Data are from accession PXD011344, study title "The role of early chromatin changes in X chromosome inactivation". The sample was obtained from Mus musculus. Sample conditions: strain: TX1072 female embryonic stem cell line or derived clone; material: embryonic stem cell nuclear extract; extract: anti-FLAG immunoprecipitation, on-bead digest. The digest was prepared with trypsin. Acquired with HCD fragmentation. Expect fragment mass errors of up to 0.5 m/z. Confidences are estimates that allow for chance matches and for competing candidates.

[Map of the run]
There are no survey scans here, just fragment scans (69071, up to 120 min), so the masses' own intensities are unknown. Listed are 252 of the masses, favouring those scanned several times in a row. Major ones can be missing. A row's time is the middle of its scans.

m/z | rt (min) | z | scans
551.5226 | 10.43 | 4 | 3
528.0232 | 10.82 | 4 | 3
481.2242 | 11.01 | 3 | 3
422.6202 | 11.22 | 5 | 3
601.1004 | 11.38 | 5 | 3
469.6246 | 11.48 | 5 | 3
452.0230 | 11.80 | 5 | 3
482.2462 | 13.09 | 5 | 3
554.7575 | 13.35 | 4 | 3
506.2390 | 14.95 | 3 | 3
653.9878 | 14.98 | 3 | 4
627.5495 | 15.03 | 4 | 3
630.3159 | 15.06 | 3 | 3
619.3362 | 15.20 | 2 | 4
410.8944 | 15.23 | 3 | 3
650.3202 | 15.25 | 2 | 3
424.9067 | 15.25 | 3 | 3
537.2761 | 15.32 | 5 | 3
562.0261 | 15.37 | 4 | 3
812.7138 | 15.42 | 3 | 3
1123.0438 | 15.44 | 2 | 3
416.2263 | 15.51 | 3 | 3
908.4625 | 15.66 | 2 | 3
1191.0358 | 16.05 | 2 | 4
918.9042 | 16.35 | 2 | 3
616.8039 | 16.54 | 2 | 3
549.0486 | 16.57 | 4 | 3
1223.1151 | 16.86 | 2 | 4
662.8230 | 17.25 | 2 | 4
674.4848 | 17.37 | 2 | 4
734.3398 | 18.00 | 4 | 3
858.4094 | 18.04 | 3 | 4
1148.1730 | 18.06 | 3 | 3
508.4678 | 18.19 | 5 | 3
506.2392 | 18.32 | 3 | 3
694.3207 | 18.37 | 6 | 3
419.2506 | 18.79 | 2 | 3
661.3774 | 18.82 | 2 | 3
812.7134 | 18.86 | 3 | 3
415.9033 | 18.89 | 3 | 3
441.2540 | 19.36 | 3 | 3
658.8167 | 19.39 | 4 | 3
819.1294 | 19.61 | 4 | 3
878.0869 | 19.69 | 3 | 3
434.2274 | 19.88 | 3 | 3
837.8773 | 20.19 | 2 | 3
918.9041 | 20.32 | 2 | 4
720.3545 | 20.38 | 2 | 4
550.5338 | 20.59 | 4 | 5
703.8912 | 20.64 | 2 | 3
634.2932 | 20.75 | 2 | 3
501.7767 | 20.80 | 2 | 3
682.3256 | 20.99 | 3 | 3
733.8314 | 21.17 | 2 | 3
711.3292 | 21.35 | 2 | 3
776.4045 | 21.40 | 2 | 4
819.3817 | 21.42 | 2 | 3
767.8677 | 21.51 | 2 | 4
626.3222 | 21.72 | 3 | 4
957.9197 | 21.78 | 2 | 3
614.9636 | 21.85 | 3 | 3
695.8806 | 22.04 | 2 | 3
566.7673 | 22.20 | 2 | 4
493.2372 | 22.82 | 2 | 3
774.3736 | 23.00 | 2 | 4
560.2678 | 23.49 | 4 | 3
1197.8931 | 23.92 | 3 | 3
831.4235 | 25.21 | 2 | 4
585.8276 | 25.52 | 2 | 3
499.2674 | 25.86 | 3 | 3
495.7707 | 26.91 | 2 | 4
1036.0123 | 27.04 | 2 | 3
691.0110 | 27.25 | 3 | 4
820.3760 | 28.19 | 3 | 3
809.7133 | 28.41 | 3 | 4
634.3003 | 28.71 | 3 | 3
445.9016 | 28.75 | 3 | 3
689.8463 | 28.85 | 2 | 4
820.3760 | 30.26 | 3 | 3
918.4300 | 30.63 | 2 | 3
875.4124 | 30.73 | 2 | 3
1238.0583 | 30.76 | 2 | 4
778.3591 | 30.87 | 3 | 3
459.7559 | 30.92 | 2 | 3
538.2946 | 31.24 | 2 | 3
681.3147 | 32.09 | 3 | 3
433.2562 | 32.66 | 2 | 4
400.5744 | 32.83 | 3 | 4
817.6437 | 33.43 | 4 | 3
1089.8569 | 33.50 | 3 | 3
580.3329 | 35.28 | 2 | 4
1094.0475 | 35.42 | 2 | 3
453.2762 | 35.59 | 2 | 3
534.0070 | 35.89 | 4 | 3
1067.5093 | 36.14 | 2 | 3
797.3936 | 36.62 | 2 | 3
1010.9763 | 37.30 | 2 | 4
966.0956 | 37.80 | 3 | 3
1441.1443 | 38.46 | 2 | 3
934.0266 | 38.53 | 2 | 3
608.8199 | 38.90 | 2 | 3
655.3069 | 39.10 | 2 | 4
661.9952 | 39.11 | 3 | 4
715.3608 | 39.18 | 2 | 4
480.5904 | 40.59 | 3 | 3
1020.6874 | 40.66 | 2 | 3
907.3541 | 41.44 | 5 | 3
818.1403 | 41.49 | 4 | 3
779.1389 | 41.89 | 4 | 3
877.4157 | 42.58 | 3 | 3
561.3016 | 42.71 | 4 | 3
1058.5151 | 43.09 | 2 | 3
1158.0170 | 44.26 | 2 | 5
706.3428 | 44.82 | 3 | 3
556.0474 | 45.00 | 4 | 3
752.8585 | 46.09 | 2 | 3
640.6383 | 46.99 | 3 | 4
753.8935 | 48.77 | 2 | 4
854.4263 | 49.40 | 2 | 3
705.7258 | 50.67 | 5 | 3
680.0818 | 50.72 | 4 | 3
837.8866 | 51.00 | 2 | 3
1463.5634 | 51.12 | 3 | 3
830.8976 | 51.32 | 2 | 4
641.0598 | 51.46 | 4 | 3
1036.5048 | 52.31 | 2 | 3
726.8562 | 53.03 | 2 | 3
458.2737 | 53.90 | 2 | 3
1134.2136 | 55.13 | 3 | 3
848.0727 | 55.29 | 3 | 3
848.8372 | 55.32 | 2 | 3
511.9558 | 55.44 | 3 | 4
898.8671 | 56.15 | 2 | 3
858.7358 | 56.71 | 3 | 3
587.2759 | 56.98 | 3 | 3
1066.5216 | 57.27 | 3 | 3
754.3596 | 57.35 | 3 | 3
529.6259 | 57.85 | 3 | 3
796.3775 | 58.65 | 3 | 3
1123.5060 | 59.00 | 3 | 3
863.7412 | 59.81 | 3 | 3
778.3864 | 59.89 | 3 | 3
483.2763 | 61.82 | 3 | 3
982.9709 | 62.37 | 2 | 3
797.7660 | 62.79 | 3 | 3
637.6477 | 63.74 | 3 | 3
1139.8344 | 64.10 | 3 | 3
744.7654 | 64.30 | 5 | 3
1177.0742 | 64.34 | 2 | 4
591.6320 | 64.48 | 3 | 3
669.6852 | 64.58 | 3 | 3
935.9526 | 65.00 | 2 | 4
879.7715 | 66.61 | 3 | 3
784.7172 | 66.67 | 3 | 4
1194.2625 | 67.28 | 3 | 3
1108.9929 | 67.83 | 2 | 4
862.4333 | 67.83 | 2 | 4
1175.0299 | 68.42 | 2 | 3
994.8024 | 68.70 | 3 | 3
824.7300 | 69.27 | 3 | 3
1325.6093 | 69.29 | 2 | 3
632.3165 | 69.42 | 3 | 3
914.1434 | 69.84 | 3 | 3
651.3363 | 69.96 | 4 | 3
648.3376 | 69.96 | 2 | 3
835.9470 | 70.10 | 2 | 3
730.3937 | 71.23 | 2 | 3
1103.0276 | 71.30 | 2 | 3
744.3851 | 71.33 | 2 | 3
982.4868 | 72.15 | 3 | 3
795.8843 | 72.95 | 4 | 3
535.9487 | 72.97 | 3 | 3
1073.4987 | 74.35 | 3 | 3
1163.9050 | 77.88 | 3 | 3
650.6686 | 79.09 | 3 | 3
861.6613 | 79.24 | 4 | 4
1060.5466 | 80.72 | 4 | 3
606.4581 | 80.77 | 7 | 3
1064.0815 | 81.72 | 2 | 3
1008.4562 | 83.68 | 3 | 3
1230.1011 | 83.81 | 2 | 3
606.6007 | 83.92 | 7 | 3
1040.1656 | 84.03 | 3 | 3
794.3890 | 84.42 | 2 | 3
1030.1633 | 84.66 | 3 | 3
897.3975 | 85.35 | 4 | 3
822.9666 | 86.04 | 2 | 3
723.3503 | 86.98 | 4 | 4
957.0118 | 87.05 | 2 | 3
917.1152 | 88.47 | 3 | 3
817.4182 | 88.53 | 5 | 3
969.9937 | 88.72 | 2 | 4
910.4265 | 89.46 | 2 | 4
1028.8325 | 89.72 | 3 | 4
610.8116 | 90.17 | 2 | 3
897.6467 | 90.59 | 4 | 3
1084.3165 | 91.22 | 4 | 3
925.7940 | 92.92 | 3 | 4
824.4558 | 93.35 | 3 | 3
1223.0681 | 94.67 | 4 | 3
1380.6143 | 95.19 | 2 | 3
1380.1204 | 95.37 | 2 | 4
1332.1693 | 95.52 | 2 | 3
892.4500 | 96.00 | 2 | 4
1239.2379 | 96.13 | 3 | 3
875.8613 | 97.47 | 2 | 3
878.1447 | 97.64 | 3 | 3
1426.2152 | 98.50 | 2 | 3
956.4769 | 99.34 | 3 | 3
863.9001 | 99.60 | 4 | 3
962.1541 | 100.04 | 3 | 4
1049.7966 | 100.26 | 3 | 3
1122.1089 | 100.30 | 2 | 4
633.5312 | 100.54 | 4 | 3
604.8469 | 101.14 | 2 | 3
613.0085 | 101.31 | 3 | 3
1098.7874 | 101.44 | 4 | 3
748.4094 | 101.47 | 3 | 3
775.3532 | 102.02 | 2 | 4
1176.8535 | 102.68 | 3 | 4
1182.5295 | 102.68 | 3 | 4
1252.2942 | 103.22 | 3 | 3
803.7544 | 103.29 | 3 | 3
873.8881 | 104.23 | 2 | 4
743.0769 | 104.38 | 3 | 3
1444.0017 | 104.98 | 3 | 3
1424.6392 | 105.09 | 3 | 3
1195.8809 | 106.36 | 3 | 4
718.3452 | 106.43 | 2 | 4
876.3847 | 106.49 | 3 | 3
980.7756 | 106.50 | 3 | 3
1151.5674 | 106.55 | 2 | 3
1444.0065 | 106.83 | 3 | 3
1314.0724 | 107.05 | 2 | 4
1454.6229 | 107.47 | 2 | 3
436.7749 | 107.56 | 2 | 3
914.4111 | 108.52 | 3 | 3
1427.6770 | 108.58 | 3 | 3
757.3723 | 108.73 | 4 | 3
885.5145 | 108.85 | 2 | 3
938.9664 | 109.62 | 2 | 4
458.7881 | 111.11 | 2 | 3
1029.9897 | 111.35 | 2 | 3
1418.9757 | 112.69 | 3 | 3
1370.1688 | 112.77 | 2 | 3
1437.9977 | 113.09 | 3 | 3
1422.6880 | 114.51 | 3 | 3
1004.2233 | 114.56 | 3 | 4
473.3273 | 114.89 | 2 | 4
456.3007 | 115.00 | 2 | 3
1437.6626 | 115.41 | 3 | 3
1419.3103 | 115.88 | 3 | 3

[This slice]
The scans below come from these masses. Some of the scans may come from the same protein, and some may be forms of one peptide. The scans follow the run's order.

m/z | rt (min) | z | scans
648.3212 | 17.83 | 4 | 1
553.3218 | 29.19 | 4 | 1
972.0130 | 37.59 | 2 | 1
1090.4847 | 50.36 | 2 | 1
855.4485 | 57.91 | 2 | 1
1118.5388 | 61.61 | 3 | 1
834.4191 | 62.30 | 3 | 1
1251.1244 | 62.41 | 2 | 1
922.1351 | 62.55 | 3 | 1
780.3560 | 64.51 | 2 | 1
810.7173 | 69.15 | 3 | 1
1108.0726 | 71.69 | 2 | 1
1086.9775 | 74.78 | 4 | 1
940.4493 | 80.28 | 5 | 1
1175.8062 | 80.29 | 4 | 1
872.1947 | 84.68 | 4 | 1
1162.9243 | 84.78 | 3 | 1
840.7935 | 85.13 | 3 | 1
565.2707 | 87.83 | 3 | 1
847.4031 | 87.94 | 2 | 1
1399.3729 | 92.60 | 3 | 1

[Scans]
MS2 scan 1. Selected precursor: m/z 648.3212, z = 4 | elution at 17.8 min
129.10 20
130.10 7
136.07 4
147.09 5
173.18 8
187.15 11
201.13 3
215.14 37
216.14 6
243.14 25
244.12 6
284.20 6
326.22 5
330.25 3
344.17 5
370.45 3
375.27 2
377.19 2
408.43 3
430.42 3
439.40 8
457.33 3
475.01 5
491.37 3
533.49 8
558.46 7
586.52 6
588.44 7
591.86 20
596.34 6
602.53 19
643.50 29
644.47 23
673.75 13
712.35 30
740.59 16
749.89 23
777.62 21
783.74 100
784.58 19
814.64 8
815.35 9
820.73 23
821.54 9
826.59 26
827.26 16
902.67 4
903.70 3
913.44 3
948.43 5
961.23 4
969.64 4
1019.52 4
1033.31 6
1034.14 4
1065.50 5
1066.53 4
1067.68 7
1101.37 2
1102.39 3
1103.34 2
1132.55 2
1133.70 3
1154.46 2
Likeliest peptide: LETLDVDTRDHYLAAHAEQQHK
Estimated confidence: 0.99
Protein: Cyclin-T2 (Ccnt2, Q7TQK0)
Annotation: y1-H2O (129.10) | imm. Y (136.07) | y1 (147.09) | a2 (215.14) | b2 (243.14) | y2 (284.20) | b3 (344.17) | b4 (457.33) | y15+++ (602.53) | y17+++ (673.75) | y18+++ (712.35) | y6 (740.59) | y19+++ (749.89) | b13-H2O++ or y20-H2O+++ (777.62) | y20+++ (783.74) | b21+++ (815.35) | y21-H2O+++ or y21-NH3+++ (820.73) | y21+++ (826.59) | y8 (948.43) | y9 (1019.52) | y18++ (1067.68) | y10 (1132.55)

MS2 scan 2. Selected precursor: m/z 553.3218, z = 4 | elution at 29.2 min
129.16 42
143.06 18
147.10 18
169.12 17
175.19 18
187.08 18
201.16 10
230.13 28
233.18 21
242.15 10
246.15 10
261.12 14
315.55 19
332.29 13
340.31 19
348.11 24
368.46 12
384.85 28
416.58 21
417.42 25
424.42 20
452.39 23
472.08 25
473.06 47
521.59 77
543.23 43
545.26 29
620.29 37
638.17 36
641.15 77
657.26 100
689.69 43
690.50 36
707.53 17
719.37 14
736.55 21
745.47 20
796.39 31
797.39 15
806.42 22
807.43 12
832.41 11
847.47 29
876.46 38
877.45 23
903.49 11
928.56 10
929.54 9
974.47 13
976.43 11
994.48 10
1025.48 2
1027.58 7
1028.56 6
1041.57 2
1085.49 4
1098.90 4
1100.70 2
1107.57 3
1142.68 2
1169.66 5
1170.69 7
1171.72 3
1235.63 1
Likeliest peptide: AAVGPARLPPPAAPPPAPPPGRR
Estimated confidence: 0.99
Protein: FMR1 autosomal homolog 2 (Fxr2, A0A991EKZ2)
Annotation: b2 (143.06) | y1 (175.19) | b3 (242.15) | y6++ (340.31) | b9++ (417.42) | y8++ (424.42) | y9++ (473.06) | y10++ (521.59) | y19+++ (638.17) | y13++ (641.15) | y20+++ (657.26) | y14++ (689.69) | b8-NH3 (719.37) | b8 (736.55) | y8 (847.47) | b11 (1027.58) | b11 iso1 (1028.56) | y10 (1041.57) | b13 (1169.66)

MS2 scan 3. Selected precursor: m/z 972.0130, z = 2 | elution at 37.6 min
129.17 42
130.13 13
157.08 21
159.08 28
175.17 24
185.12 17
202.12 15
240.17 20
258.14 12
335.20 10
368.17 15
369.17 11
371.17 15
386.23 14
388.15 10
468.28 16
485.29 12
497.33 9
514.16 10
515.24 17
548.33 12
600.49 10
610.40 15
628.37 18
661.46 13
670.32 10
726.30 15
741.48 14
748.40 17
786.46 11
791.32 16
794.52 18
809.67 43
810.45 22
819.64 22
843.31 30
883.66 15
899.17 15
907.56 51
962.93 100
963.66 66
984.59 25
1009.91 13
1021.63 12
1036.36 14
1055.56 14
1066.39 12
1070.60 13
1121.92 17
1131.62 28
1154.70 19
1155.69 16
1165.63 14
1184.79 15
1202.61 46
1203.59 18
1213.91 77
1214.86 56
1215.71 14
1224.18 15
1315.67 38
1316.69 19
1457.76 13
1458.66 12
Likeliest peptide: EKQEILAFEGHLAAASTK
Estimated confidence: 0.99
Protein: Integrator complex subunit 1 (Ints1, Q6P4S8)
Annotation: y1-H2O (129.17) | b2-H2O (240.17) | b2 (258.14) | y3 (335.20) | b3-H2O (368.17) | b3 (386.23) | b4-H2O (497.33) | b4 (515.24) | y6 (548.33) | b5-H2O (610.40) | b5 (628.37) | y7 (661.46) | b6 (741.48) | b7-H2O (794.52) | y16++ (843.31) | y17++ (907.56) | precursor-H2O++ (962.93) | y10 (984.59) | b9-H2O (1070.60) | y11 (1131.62) | y12 (1202.61) | y12 iso1 (1203.59) | y13 (1315.67) | y13 iso1 (1316.69)

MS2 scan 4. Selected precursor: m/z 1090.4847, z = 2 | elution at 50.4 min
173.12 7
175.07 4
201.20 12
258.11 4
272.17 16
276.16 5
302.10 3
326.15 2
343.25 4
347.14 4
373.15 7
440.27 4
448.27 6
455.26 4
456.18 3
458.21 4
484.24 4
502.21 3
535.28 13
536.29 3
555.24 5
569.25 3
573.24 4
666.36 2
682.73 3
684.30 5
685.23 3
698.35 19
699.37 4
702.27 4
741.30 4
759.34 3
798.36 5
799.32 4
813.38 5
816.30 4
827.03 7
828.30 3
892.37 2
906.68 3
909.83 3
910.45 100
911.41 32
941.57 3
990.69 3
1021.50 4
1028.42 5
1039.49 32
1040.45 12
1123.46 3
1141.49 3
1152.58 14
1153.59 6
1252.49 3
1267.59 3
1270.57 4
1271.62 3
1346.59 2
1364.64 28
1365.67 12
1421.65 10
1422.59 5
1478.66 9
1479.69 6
Likeliest peptide: SLAADDEGGPDLEPDYSTATR
Estimated confidence: 0.99
Protein: Splicing regulator ARVCF (Arvcf, P98203)
Annotation: a2 (173.12) | y1 (175.07) | b2 (201.20) | y2-H2O (258.11) | b3 (272.17) | y2 (276.16) | b4 (343.25) | y3 (347.14) | b5-H2O (440.27) | y4 (448.27) | b5 (458.21) | y5 (535.28) | y5 iso1 (536.29) | b6-H2O (555.24) | b6 (573.24) | b7-H2O (684.30) | y6 (698.35) | y6 iso1 (699.37) | b7 (702.27) | b8-H2O (741.30) | b8 (759.34) | b9-H2O (798.36) | y7 (813.38) | b9 (816.30) | y8-H2O (892.37) | y8 (910.45) | y8 iso1 (911.41) | y9-H2O (1021.50) | b11 (1028.42) | y9 (1039.49) | y9 iso1 (1040.45) | b12-H2O (1123.46) | b12 (1141.49) | y10 (1152.58) | y10 iso1 (1153.59) | b13-H2O (1252.49) | y11 (1267.59) | b13 (1270.57) | b13 iso1 (1271.62) | y12-H2O (1346.59) | y12 (1364.64) | y12 iso1 (1365.67) | y13 (1421.65) | y13 iso1 (1422.59) | y14 (1478.66) | y14 iso1 (1479.69)

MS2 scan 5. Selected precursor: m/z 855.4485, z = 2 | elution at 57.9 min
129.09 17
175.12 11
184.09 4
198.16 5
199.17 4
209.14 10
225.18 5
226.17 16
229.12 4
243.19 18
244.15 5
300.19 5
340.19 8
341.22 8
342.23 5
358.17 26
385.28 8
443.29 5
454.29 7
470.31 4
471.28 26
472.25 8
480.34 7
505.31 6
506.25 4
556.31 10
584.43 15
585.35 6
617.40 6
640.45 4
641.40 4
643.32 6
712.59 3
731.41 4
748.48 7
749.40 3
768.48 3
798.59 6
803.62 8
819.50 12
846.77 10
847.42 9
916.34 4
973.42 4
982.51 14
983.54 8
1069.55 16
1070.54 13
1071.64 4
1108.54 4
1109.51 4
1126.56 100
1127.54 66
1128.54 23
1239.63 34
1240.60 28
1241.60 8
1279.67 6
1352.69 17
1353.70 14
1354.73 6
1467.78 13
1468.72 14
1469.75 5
Likeliest peptide: NKDLIGSYAMTELVR
Estimated confidence: 0.99
Protein: Splicing regulator ARVCF (Arvcf, P98203)
Annotation: y1 (175.12) | b2-H2O (225.18) | b2-NH3 (226.17) | b2 (243.19) | b3-H2O (340.19) | b3-NH3 (341.22) | b3 (358.17) | a4 (443.29) | b4-NH3 (454.29) | b4 (471.28) | b4 iso1 (472.25) | a5 (556.31) | b5 (584.43) | b5 iso1 (585.35) | y5 (617.40) | b6 (641.40) | y6-NH3 (731.41) | y6 (748.48) | y6 iso1 (749.40) | y14++ (798.59) | y7 (819.50) | precursor-H2O++ (846.77) | precursor-NH3++ (847.42) | y8 (982.51) | y8 iso1 (983.54) | y9 (1069.55) | y9 iso1 (1070.54) | y10-H2O (1108.54) | y10 (1126.56) | y10 iso1 (1127.54) | y11 (1239.63) | y11 iso1 (1240.60) | y12 (1352.69) | y12 iso1 (1353.70) | y13 (1467.78) | y13 iso1 (1468.72)

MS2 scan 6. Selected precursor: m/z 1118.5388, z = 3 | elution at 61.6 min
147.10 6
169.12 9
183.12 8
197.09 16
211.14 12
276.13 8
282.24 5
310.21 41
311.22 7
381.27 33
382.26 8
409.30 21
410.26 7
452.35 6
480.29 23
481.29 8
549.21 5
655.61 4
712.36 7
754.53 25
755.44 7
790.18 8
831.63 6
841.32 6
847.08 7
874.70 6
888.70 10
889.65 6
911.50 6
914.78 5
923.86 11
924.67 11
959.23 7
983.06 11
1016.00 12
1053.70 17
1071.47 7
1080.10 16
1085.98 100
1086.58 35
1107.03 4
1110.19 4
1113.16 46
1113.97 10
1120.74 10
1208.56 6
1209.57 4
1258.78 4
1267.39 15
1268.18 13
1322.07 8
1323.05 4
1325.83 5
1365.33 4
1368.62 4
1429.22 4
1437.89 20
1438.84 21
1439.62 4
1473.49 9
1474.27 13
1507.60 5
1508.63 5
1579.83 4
Likeliest peptide: VPLVAPEDLRDDVIENAPTTHTEEYSGEEK
Estimated confidence: 0.99
Protein: a variant or close relative of Protein arginine N-methyltransferase 5 (Prmt5, Q8CIG8)
Annotation: y1 (147.10) | a2 (169.12) | b2 (197.09) | y2 (276.13) | a3 (282.24) | b3 (310.21) | a4 (381.27) | b4 (409.30) | b4 iso1 (410.26) | a5 (452.35) | b5 (480.29) | b5 iso1 (481.29) | y5 (549.21) | y6 (712.36) | y13++ (754.53) | b15++ (831.63) | y7 (841.32) | y15++ (847.08) | b16++ (888.70) | y16++ (911.50) | b17++ (923.86) | y9 (1071.47) | y29+++ (1085.98) | y10 (1208.56) | y10 iso1 (1209.57) | y22++ (1267.39) | y25++ or b26-H2O++ (1437.89) | y26++ (1473.49) | y13 (1507.60) | y13 iso1 (1508.63)

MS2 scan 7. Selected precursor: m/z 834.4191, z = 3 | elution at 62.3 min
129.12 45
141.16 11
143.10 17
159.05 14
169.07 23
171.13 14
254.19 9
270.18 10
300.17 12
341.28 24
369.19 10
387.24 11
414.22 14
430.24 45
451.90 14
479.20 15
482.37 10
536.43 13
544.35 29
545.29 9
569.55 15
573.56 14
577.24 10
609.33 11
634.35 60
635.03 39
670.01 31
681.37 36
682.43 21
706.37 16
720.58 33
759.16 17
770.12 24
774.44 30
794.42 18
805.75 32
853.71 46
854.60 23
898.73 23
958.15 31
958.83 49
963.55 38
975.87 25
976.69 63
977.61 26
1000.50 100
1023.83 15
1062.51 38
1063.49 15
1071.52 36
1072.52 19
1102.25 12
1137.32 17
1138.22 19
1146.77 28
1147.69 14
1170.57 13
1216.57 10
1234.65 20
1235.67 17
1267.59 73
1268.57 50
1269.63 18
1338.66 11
Likeliest peptide: KVWYEWAVTAPVCSSIHNPTGR
Estimated confidence: 0.99
Protein: Protein arginine N-methyltransferase 5 (Prmt5, Q8CIG8)
Annotation: imm. W (159.05) | y6++ (341.28) | b3 (414.22) | y4 (430.24) | b7++ (482.37) | y10++ (536.43) | y5 (544.35) | y5 iso1 (545.29) | b4 (577.24) | y12++ (634.35) | y13++ (670.01) | y6 (681.37) | y6 iso1 (682.43) | b5 (706.37) | y14++ (720.58) | y15++ (770.12) | y7 (794.42) | y16++ (805.75) | y17++ (898.73) | b8 (1062.51) | b8 iso1 (1063.49) | y10 (1071.52) | y10 iso1 (1072.52) | y11 (1170.57) | b10-H2O (1216.57) | b10 (1234.65) | b10 iso1 (1235.67) | y12 (1267.59) | y12 iso1 (1268.57) | y13 (1338.66)

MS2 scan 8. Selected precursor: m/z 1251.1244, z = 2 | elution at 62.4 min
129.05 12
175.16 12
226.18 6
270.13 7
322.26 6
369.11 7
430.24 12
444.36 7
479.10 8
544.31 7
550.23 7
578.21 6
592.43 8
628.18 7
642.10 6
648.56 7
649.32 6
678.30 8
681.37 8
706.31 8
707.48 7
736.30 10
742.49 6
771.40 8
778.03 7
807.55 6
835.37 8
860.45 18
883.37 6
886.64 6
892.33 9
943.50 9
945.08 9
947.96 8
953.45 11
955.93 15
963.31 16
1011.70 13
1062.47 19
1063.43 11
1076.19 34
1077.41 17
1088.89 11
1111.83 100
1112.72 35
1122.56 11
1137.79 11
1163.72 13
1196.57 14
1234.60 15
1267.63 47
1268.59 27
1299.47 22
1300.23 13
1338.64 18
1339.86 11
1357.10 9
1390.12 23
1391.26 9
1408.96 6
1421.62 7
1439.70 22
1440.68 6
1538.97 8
Same neutral mass as scan 7, in a different charge state and at about the same time. The peaks in common include that scan's b5, b8, b10, y4, y5, y6, y12 and y13.
Likeliest peptide: KVWYEWAVTAPVCSSIHNPTGR
Estimated confidence: 0.99
Protein: Protein arginine N-methyltransferase 5 (Prmt5, Q8CIG8)
Annotation: y1 (175.16) | y4 (430.24) | y5 (544.31) | a5 (678.30) | y6 (681.37) | b5 (706.31) | b6 (892.33) | y18++ or b7 (963.31) | b8 (1062.47) | b8 iso1 (1063.43) | b19-H2O++ (1076.19) | y20++ (1137.79) | b9 (1163.72) | b10 (1234.60) | y12 (1267.63) | y12 iso1 (1268.59) | y13 (1338.64) | y14-H2O (1421.62) | y14 (1439.70) | y14 iso1 (1440.68) | y15 (1538.97)

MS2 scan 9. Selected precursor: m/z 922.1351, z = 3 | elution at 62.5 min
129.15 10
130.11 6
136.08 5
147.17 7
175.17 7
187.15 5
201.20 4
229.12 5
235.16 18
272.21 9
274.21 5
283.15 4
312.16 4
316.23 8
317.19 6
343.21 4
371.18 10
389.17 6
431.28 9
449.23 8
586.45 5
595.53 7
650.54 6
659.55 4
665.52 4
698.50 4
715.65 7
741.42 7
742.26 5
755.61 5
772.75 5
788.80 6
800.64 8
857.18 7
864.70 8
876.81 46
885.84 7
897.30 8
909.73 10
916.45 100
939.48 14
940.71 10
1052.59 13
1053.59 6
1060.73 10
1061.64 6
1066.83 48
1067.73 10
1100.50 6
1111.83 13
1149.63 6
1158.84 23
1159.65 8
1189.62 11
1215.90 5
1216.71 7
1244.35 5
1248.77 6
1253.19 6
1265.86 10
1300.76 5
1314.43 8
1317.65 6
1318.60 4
Likeliest peptide: HPVDPVKANAAAYLQHLCFENEGIK
Estimated confidence: 0.99
Protein: Splicing regulator ARVCF (Arvcf, P98203)
Annotation: y1-H2O (129.15) | imm. Y (136.08) | y1 (147.17) | b2 (235.16) | b3-H2O (316.23) | b4-H2O (431.28) | b4 (449.23) | y10++ (595.53) | b16++ (857.18) | y24+++ (876.81) | precursor-H2O+++ (916.45) | y8 (939.48) | y9 (1052.59) | y9 iso1 (1053.59) | y19++ (1060.73) | b11 (1100.50) | y21-H2O++ (1149.63) | y21++ (1158.84) | y10 (1189.62) | b23++ (1253.19) | y23++ (1265.86) | y24++ (1314.43) | y11 (1317.65) | y11 iso1 (1318.60)

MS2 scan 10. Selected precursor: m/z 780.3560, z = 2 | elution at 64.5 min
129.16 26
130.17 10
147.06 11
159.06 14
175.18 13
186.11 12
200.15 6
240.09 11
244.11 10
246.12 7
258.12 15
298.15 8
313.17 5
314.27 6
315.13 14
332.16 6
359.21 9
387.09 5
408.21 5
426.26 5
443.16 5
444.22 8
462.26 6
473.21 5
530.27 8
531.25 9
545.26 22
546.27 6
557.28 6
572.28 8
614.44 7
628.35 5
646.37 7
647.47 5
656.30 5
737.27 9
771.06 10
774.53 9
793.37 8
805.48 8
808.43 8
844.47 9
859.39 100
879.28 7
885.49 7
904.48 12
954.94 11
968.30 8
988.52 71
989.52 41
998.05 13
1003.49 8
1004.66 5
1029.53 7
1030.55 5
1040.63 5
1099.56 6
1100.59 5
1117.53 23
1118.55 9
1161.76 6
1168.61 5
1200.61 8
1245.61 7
Likeliest peptide: ANEQEPCGWWLAR
Estimated confidence: 0.99
Protein: FMR1 autosomal homolog 2 (Fxr2, A0A991EKZ2)
Annotation: imm. W (159.06) | y1 (175.18) | b2 (186.11) | y2 (246.12) | b3-NH3 (298.15) | b3 (315.13) | y3 (359.21) | b4-NH3 (426.26) | b4 (443.16) | y4 (545.26) | y4 iso1 (546.27) | b5 (572.28) | y8 (988.52) | y8 iso1 (989.52) | y9-H2O (1099.56) | y9 (1117.53) | y9 iso1 (1118.55) | y10 (1245.61)

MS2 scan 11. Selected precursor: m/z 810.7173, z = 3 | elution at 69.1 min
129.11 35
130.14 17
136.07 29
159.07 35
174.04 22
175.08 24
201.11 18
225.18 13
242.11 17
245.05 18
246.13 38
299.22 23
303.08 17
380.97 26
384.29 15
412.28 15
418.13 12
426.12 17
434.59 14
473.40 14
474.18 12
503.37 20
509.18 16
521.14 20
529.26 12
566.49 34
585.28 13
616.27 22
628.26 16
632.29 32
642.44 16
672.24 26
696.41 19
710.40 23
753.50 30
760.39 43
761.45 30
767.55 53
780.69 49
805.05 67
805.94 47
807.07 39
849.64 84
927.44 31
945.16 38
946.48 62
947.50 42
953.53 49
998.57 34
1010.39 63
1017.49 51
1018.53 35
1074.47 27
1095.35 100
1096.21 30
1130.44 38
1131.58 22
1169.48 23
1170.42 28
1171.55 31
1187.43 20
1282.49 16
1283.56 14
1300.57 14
Likeliest peptide: [Acetyl]-MEDCNVHSAASILASVKEQEAR
Estimated confidence: 0.99
Protein: Splicing regulator ARVCF (Arvcf, P98203)
Annotation: b1 (174.04) | y1 (175.08) | y2 (246.13) | b2 (303.08) | y6++ (380.97) | b3 (418.13) | y4 (503.37) | y9++ (509.18) | b4 (521.14) | y16+++ (566.49) | b11-H2O++ (585.28) | y5 (632.29) | y6 (760.39) | y15++ (780.69) | precursor-H2O+++ (805.05) | y8 (946.48) | y8 iso1 (947.50) | y9 (1017.49) | y9 iso1 (1018.53) | y10 (1130.44) | y10 iso1 (1131.58) | b11-NH3 (1170.42) | b11 (1187.43) | b12-H2O (1282.49) | b12-H2O iso1 (1283.56) | b12 (1300.57)

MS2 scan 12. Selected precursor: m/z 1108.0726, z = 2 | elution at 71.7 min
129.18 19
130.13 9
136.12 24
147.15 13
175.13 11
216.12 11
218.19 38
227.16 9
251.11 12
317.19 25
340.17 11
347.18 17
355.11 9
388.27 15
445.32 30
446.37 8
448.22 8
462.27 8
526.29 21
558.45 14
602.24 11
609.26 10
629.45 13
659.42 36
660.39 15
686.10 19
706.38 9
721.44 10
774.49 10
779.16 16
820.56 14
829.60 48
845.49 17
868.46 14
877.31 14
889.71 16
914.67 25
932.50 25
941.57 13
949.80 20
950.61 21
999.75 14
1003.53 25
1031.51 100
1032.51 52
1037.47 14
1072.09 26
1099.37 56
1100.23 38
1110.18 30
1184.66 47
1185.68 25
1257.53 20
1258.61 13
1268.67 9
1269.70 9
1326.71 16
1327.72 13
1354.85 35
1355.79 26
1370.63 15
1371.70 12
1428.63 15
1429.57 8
Likeliest peptide: VSSGRDLNCVPEIADTLGAVAK
Estimated confidence: 0.99
Protein: Protein arginine N-methyltransferase 5 (Prmt5, Q8CIG8)
Annotation: y1-H2O (129.18) | y1 (147.15) | y2 (218.19) | y3 (317.19) | y4 (388.27) | y5 (445.32) | y5 iso1 (446.37) | y6 (558.45) | b6 (602.24) | b12++ (629.45) | y7 (659.42) | y7 iso1 (660.39) | b14++ (721.44) | y8 (774.49) | b16++ or b8 (829.60) | y9 (845.49) | b9 (932.50) | y10-NH3 (941.57) | b20++ (999.75) | a10 (1003.53) | b10 (1031.51) | b10 iso1 (1032.51) | precursor-H2O++ (1099.37) | y12 (1184.66) | y12 iso1 (1185.68) | b12 (1257.53) | b12 iso1 (1258.61) | b13 (1370.63) | b13 iso1 (1371.70)

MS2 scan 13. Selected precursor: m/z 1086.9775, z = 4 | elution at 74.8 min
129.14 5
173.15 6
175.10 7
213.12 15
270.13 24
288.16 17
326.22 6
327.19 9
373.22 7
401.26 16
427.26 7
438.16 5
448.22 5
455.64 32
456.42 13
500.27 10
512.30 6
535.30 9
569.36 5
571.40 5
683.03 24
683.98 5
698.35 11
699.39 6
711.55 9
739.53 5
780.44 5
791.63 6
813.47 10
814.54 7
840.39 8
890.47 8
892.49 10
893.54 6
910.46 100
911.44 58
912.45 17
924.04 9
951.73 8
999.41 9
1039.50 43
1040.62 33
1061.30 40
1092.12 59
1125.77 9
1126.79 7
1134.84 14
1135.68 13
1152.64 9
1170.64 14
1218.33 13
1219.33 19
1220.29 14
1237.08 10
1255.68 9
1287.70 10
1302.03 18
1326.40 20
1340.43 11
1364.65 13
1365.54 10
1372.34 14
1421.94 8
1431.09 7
Likeliest peptide: S[Phospho]LPEHFQAEPYGLEDDTRSLAADDEGGPDLEPDYSTATR
Estimated confidence: 0.40
Other candidates: SLPEHFQAEPY[Phospho]GLEDDTRSLAADDEGGPDLEPDYSTATR - 0.30; SLPEHFQAEPYGLEDDTRS[Phospho]LAADDEGGPDLEPDYSTATR - 0.05; something else - 0.25
Positional isomers that this scan does not fully resolve.
Protein: Splicing regulator ARVCF (Arvcf, P98203), if the peptide is right
Annotation (best match): y1 (175.10) | y4 (448.22) | y8++ (455.64) | y5 (535.30) | y12++ (683.03) | y6 (698.35) | y6 iso1 (699.39) | y13++ (711.55) | b21-H3PO4+++ (780.44) | y7 (813.47) | b8-H3PO4 or y8-H2O (892.49) | y8 (910.46) | y8 iso1 (911.44) | b25-H3PO4+++ (924.04) | y9 (1039.50) | y9 iso1 (1040.62) | b20-H3PO4++ (1134.84) | y10 (1152.64) | y23++ or b21++ (1219.33) | y12 (1364.65) | y12 iso1 (1365.54)

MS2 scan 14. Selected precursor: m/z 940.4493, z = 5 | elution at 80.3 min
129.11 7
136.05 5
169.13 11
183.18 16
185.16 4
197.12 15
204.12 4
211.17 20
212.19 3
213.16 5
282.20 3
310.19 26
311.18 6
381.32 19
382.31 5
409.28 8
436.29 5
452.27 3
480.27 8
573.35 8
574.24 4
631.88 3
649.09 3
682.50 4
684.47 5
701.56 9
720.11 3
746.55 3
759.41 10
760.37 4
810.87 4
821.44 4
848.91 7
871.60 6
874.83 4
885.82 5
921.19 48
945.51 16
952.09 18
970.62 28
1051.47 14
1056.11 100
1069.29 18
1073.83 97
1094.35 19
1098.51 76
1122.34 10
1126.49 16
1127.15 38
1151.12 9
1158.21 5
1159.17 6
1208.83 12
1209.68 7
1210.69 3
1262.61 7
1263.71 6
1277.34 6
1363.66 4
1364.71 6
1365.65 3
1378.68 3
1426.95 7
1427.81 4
Compared with scan 6, the neutral mass is about 1344.62 Da heavier. Shared peaks include scan 6's b2, b3, b4 and b5.
Likeliest peptide: VPLVAPEDLRDDVIENAPTTHTEEYSGEEKTWMWWHNFR
Estimated confidence: 0.99
Protein: a variant or close relative of Protein arginine N-methyltransferase 5 (Prmt5, Q8CIG8)
Annotation: imm. Y (136.05) | a2 (169.13) | b2 (197.12) | a3 (282.20) | b3 (310.19) | a4 (381.32) | b4 (409.28) | y3 (436.29) | a5 (452.27) | b5 (480.27) | y4 (573.35) | y4 iso1 (574.24) | y8++ (631.88) | y9++ (682.50) | b13-H2O++ (701.56) | y10++ (746.55) | y5 (759.41) | y5 iso1 (760.37) | y11++ (810.87) | b8 (821.44) | y6 (945.51) | y25+++ (1056.11) | b20++ (1073.83) | y27+++ (1127.15) | y17++ (1158.21) | y8 (1262.61) | y8 iso1 (1263.71) | y19++ (1277.34) | y9 (1363.66)

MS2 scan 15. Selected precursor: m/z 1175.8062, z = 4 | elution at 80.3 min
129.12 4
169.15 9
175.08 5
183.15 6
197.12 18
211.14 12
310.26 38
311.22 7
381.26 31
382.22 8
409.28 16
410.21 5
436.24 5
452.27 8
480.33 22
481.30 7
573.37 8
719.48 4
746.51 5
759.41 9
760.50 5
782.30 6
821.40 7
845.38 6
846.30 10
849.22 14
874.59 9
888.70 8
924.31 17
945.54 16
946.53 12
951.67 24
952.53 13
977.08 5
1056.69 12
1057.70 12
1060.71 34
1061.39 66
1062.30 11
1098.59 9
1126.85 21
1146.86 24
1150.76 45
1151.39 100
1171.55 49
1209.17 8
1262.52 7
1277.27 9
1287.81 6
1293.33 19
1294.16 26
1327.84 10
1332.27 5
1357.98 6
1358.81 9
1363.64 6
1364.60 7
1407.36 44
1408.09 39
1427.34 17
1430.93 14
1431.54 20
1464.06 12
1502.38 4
Likeliest peptide: VPLVAPEDLRDDVIENAPTTHTEEYSGEEKTWMWWHNFR via the M+2 peak
Estimated confidence: 0.75
Other candidates: VPLVAPEDLRDDVIEN[Deamidated]APTTHTEEYSGEEKTWMWWHNFR via the M+1 peak - 0.10
Either deamidation, or the instrument picked a heavier isotope.
Protein: a variant or close relative of Protein arginine N-methyltransferase 5 (Prmt5, Q8CIG8)
Annotation (best match): a2 (169.15) | y1 (175.08) | b2 (197.12) | b3 (310.26) | a4 (381.26) | b4 (409.28) | b4 iso1 (410.21) | y3 (436.24) | a5 (452.27) | b5 (480.33) | b5 iso1 (481.30) | y4 (573.37) | y10++ (746.51) | y5 (759.41) | y5 iso1 (760.50) | b8 (821.40) | b16++ (888.70) | b17++ (924.31) | y6 (945.54) | y6 iso1 (946.53) | y22+++ (951.67) | y27+++ (1126.85) | y8 (1262.52) | y19++ (1277.27) | y31+++ (1293.33) | y20++ (1327.84) | y9 (1363.64) | y9 iso1 (1364.60) | y34+++ (1407.36) | y35+++ (1430.93) | y36+++ (1464.06)

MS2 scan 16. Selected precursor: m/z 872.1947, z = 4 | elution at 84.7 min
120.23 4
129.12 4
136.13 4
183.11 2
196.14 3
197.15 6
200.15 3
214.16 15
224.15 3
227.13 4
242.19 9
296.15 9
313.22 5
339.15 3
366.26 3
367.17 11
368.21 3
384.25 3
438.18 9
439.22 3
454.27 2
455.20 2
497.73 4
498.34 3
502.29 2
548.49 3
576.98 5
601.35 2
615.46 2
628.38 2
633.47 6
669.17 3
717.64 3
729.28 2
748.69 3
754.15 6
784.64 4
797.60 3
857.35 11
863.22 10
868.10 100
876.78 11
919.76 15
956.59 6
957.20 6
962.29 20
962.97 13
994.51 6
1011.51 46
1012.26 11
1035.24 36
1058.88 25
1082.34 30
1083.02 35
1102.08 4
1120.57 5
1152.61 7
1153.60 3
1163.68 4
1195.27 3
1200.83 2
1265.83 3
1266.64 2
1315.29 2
Likeliest peptide: QLAAAFQEEFTVREDLMGLAIGTHGANIQQAR
Estimated confidence: 0.99
Protein: FMR1 autosomal homolog 2 (Fxr2, A0A991EKZ2)
Annotation: imm. F (120.23) | a2 (214.16) | b2-H2O (224.15) | b2 (242.19) | b3-NH3 (296.15) | b3 (313.22) | b4-H2O (366.26) | b4-NH3 (367.17) | b4-NH3 iso1 (368.21) | b4 (384.25) | b5-NH3 (438.18) | b5-NH3 iso1 (439.22) | b5 (455.20) | y9++ (497.73) | y4 (502.29) | y10++ (548.49) | y11++ (576.98) | y5 (615.46) | y12++ (633.47) | y6 (729.28) | y15++ (754.15) | y8 (857.35) | precursor-H2O++++ (868.10) | y24+++ (876.78) | y25+++ or b26+++ (919.76) | y26+++ (962.29) | y9 (994.51) | y27+++ (1011.51) | y28+++ (1035.24) | y29+++ (1058.88) | y30+++ (1082.34) | b20-H2O++ (1102.08) | y11 (1152.61) | y11 iso1 (1153.60) | y12 (1265.83) | y12 iso1 (1266.64) | b24++ (1315.29)

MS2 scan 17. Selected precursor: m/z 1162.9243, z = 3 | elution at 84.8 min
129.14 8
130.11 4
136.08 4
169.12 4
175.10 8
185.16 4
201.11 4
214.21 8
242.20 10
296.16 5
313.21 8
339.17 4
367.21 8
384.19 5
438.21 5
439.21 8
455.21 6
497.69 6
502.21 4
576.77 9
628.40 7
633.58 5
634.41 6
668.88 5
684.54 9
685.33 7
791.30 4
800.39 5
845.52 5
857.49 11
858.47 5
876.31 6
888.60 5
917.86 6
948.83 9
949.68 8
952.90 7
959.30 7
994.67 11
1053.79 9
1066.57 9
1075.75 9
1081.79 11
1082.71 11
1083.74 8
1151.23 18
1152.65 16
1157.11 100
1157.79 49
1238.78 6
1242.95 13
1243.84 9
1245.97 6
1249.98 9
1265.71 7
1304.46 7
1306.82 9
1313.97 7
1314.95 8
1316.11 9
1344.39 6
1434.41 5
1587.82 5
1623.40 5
Likeliest peptide: QLAAAFQEEFTVREDLMGLAIGTHGANIQQAR via the M+1 peak
Estimated confidence: 0.75
Other candidates: QLAAAFQ[Deamidated]EEFTVREDLMGLAIGTHGANIQQAR - 0.10; something else - 0.15
Either deamidation, or the instrument picked a heavier isotope.
Protein: FMR1 autosomal homolog 2 (Fxr2, A0A991EKZ2)
Annotation (best match): y1 (175.10) | a2 (214.21) | b2 (242.20) | b3-NH3 (296.16) | b3 (313.21) | b4-NH3 (367.21) | b4 (384.19) | b5-NH3 (438.21) | b5 (455.21) | y4 (502.21) | y11++ (576.77) | y12++ (633.58) | y7 (800.39) | y8 (857.49) | y8 iso1 (858.47) | y17++ (876.31) | y9 (994.67) | b19-H2O++ (1066.57) | b19++ (1075.75) | y11 (1152.65) | y23++ (1249.98) | y12 (1265.71)

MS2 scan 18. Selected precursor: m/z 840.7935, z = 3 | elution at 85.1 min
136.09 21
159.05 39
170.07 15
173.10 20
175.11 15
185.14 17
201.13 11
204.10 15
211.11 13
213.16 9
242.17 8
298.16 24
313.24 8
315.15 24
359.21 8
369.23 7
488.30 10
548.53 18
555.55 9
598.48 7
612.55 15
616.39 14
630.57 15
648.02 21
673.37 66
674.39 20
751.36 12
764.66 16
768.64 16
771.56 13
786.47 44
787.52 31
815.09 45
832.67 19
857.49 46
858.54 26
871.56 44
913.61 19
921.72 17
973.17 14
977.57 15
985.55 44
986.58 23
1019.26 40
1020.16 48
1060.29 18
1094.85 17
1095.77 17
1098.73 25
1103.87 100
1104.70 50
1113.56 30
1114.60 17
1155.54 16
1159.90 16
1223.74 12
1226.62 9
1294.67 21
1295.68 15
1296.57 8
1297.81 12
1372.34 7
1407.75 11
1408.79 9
Likeliest peptide: WQSSSPRPLALALQQALGQELAR
Estimated confidence: 0.99
Protein: Integrator complex subunit 1 (Ints1, Q6P4S8)
Annotation: imm. W (159.05) | y1 (175.11) | b2-NH3 (298.16) | b2 (315.15) | y3 (359.21) | y4 (488.30) | y5-H2O (598.48) | b11++ (612.55) | y5 (616.39) | b12++ (648.02) | y6 (673.37) | y6 iso1 (674.39) | b14++ (768.64) | y7 (786.47) | b15++ (832.67) | y8 (857.49) | y8 iso1 (858.54) | y18++ (973.17) | y9 (985.55) | y9 iso1 (986.58) | y20++ (1060.29) | y21-H2O++ (1094.85) | y21++ (1103.87) | y10 (1113.56) | y10 iso1 (1114.60) | b11 (1223.74) | y11 (1226.62) | b12 (1294.67) | b12 iso1 (1295.68) | y12 (1297.81) | b13 (1407.75) | b13 iso1 (1408.79)

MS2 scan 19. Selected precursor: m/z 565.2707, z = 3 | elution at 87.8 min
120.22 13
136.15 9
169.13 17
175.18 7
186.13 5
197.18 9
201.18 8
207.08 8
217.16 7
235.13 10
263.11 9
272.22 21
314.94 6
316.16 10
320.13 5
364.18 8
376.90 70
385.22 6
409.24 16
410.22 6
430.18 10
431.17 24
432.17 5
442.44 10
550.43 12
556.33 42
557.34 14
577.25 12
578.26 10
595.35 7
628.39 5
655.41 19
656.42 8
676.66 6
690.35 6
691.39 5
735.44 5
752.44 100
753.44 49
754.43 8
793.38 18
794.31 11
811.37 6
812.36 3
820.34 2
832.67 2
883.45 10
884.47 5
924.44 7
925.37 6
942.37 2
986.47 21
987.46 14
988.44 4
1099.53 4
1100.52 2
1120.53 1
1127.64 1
Likeliest peptide: QGFDFLCMPVFHPR
Estimated confidence: 0.99
Protein: Protein arginine N-methyltransferase 5 (Prmt5, Q8CIG8)
Annotation: imm. F (120.22) | b2-NH3 (169.13) | y1 (175.18) | b2 (186.13) | y2 (272.22) | b3-NH3 (316.16) | y6++ (376.90) | y3 (409.24) | y3 iso1 (410.22) | b4-H2O (430.18) | b4-NH3 (431.17) | b4-NH3 iso1 (432.17) | y7++ (442.44) | y9++ (550.43) | y4 (556.33) | y4 iso1 (557.34) | b5-H2O (577.25) | b5 (595.35) | y5 (655.41) | y5 iso1 (656.42) | b6-H2O (690.35) | y6-NH3 (735.44) | y6 (752.44) | y6 iso1 (753.44) | b7-H2O (793.38) | b7-H2O iso1 (794.31) | b7 (811.37) | b7 iso1 (812.36) | y7 (883.45) | y7 iso1 (884.47) | b8-H2O (924.44) | b8 (942.37) | y8 (986.47) | y8 iso1 (987.46) | y9 (1099.53) | y9 iso1 (1100.52) | b10-H2O (1120.53)

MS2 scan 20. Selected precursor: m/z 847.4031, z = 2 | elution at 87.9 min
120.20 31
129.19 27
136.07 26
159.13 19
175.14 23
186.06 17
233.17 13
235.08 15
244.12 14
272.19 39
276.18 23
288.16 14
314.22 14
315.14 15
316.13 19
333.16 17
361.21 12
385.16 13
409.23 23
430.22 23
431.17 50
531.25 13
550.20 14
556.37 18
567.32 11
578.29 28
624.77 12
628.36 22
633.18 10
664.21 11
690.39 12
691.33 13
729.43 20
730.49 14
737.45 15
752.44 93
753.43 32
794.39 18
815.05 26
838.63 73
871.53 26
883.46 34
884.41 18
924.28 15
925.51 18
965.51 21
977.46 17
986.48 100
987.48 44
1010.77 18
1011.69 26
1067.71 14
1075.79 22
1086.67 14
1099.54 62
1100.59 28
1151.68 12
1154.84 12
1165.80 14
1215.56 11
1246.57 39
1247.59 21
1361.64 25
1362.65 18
The same neutral mass as scan 19, at another charge and at about the same time. Shared peaks include scan 19's y2, y3, y4, y6, y7, y8, y9 and y9++.
Likeliest peptide: QGFDFLCMPVFHPR
Estimated confidence: 0.99
Protein: Protein arginine N-methyltransferase 5 (Prmt5, Q8CIG8)
Annotation: imm. F (120.20) | y1 (175.14) | b2 (186.06) | y2 (272.19) | b3-H2O (315.14) | b3-NH3 (316.13) | b3 (333.16) | y3 (409.23) | b4-H2O (430.22) | b4-NH3 (431.17) | y9++ (550.20) | y4 (556.37) | a5 (567.32) | b5-NH3 (578.29) | b6-H2O (690.39) | b6-NH3 (691.33) | y6 (752.44) | y6 iso1 (753.43) | b7-NH3 (794.39) | precursor-H2O++ (838.63) | y7 (883.46) | y7 iso1 (884.41) | b8-H2O (924.28) | y8 (986.48) | y8 iso1 (987.48) | y9 (1099.54) | y9 iso1 (1100.59) | y10 (1246.57) | y10 iso1 (1247.59) | y11 (1361.64) | y11 iso1 (1362.65)

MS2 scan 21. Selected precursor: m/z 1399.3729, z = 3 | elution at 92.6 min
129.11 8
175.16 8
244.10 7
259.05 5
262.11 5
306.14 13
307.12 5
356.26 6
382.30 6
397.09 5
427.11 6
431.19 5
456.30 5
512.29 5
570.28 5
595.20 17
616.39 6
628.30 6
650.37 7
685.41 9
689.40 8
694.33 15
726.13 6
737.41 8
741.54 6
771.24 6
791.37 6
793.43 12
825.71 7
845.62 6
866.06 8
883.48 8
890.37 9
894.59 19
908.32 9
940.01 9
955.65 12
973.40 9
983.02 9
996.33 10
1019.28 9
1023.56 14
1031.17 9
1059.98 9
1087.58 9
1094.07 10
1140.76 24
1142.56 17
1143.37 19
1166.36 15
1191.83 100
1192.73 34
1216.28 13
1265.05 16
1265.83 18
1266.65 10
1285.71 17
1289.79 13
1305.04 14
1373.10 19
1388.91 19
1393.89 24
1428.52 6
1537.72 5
Likeliest peptide: IRLYAVEKNPNAVVTLENWQFEEWGSQVTVVSSDMR via the M+1 peak
Estimated confidence: 0.85
Other candidates: something else - 0.15
Protein: Protein arginine N-methyltransferase 5 (Prmt5, Q8CIG8)
Annotation: y1 (175.16) | y2 (306.14) | y5 (595.20) | b12++ (685.41) | y6 (694.33) | y7 (793.43) | b7 (845.62) | y8 (894.59) | b8-H2O (955.65) | b8 (973.40) | b9 (1087.58) | y19++ (1143.37) | y12 or y33-H2O+++ (1265.83) | b23++ (1373.10) | b26++ (1537.72)

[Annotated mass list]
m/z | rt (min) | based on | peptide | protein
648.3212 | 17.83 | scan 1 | LETLDVDTRDHYLAAHAEQQHK | Ccnt2
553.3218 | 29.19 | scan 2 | AAVGPARLPPPAAPPPAPPPGRR | Fxr2
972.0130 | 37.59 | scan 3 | EKQEILAFEGHLAAASTK | Ints1
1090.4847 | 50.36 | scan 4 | SLAADDEGGPDLEPDYSTATR | Arvcf
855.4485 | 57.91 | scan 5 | NKDLIGSYAMTELVR | Arvcf
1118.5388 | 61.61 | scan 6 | VPLVAPEDLRDDVIENAPTTHTEEYSGEEK | a variant or close relative of Prmt5
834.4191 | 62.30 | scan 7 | KVWYEWAVTAPVCSSIHNPTGR | Prmt5
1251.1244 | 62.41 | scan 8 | KVWYEWAVTAPVCSSIHNPTGR | Prmt5
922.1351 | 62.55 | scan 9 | HPVDPVKANAAAYLQHLCFENEGIK | Arvcf
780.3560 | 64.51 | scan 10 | ANEQEPCGWWLAR | Fxr2
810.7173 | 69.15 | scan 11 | [Acetyl]-MEDCNVHSAASILASVKEQEAR | Arvcf
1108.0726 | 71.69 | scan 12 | VSSGRDLNCVPEIADTLGAVAK | Prmt5
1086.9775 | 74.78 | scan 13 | S[Phospho]LPEHFQAEPYGLEDDTRSLAADDEGGPDLEPDYSTATR (only a guess) | Arvcf, if the peptide is right
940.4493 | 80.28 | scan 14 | VPLVAPEDLRDDVIENAPTTHTEEYSGEEKTWMWWHNFR | a variant or close relative of Prmt5
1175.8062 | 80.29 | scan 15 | VPLVAPEDLRDDVIENAPTTHTEEYSGEEKTWMWWHNFR via the M+2 peak (uncertain) | a variant or close relative of Prmt5
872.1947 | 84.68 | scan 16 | QLAAAFQEEFTVREDLMGLAIGTHGANIQQAR | Fxr2
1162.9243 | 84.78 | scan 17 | QLAAAFQEEFTVREDLMGLAIGTHGANIQQAR via the M+1 peak (uncertain) | Fxr2
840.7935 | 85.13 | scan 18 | WQSSSPRPLALALQQALGQELAR | Ints1
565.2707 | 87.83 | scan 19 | QGFDFLCMPVFHPR | Prmt5
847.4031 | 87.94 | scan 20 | QGFDFLCMPVFHPR | Prmt5
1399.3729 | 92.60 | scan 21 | IRLYAVEKNPNAVVTLENWQFEEWGSQVTVVSSDMR via the M+1 peak | Prmt5

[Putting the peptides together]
- Scans 2, 10, 16 and 17: 3 peptides of FMR1 autosomal homolog 2 (Fxr2, A0A991EKZ2). These scans cover residues 28-50, 156-168 and 299-330 of its 749 residues.
- Scans 3 and 18: 2 peptides of Integrator complex subunit 1 (Ints1, Q6P4S8). These scans cover residues 804-821 and 1370-1392 of its 2195 residues.
- Scans 4, 5, 9 and 11: 4 peptides of Splicing regulator ARVCF (Arvcf, P98203). These scans cover residues 1-22, 269-289, 371-395 and 743-757 of its 962 residues. Scan 13 may belong here too.
- Scans 6, 7, 8, 12, 14, 15, 19, 20 and 21: 6 peptides of Protein arginine N-methyltransferase 5 (Prmt5, Q8CIG8) or of its close relatives.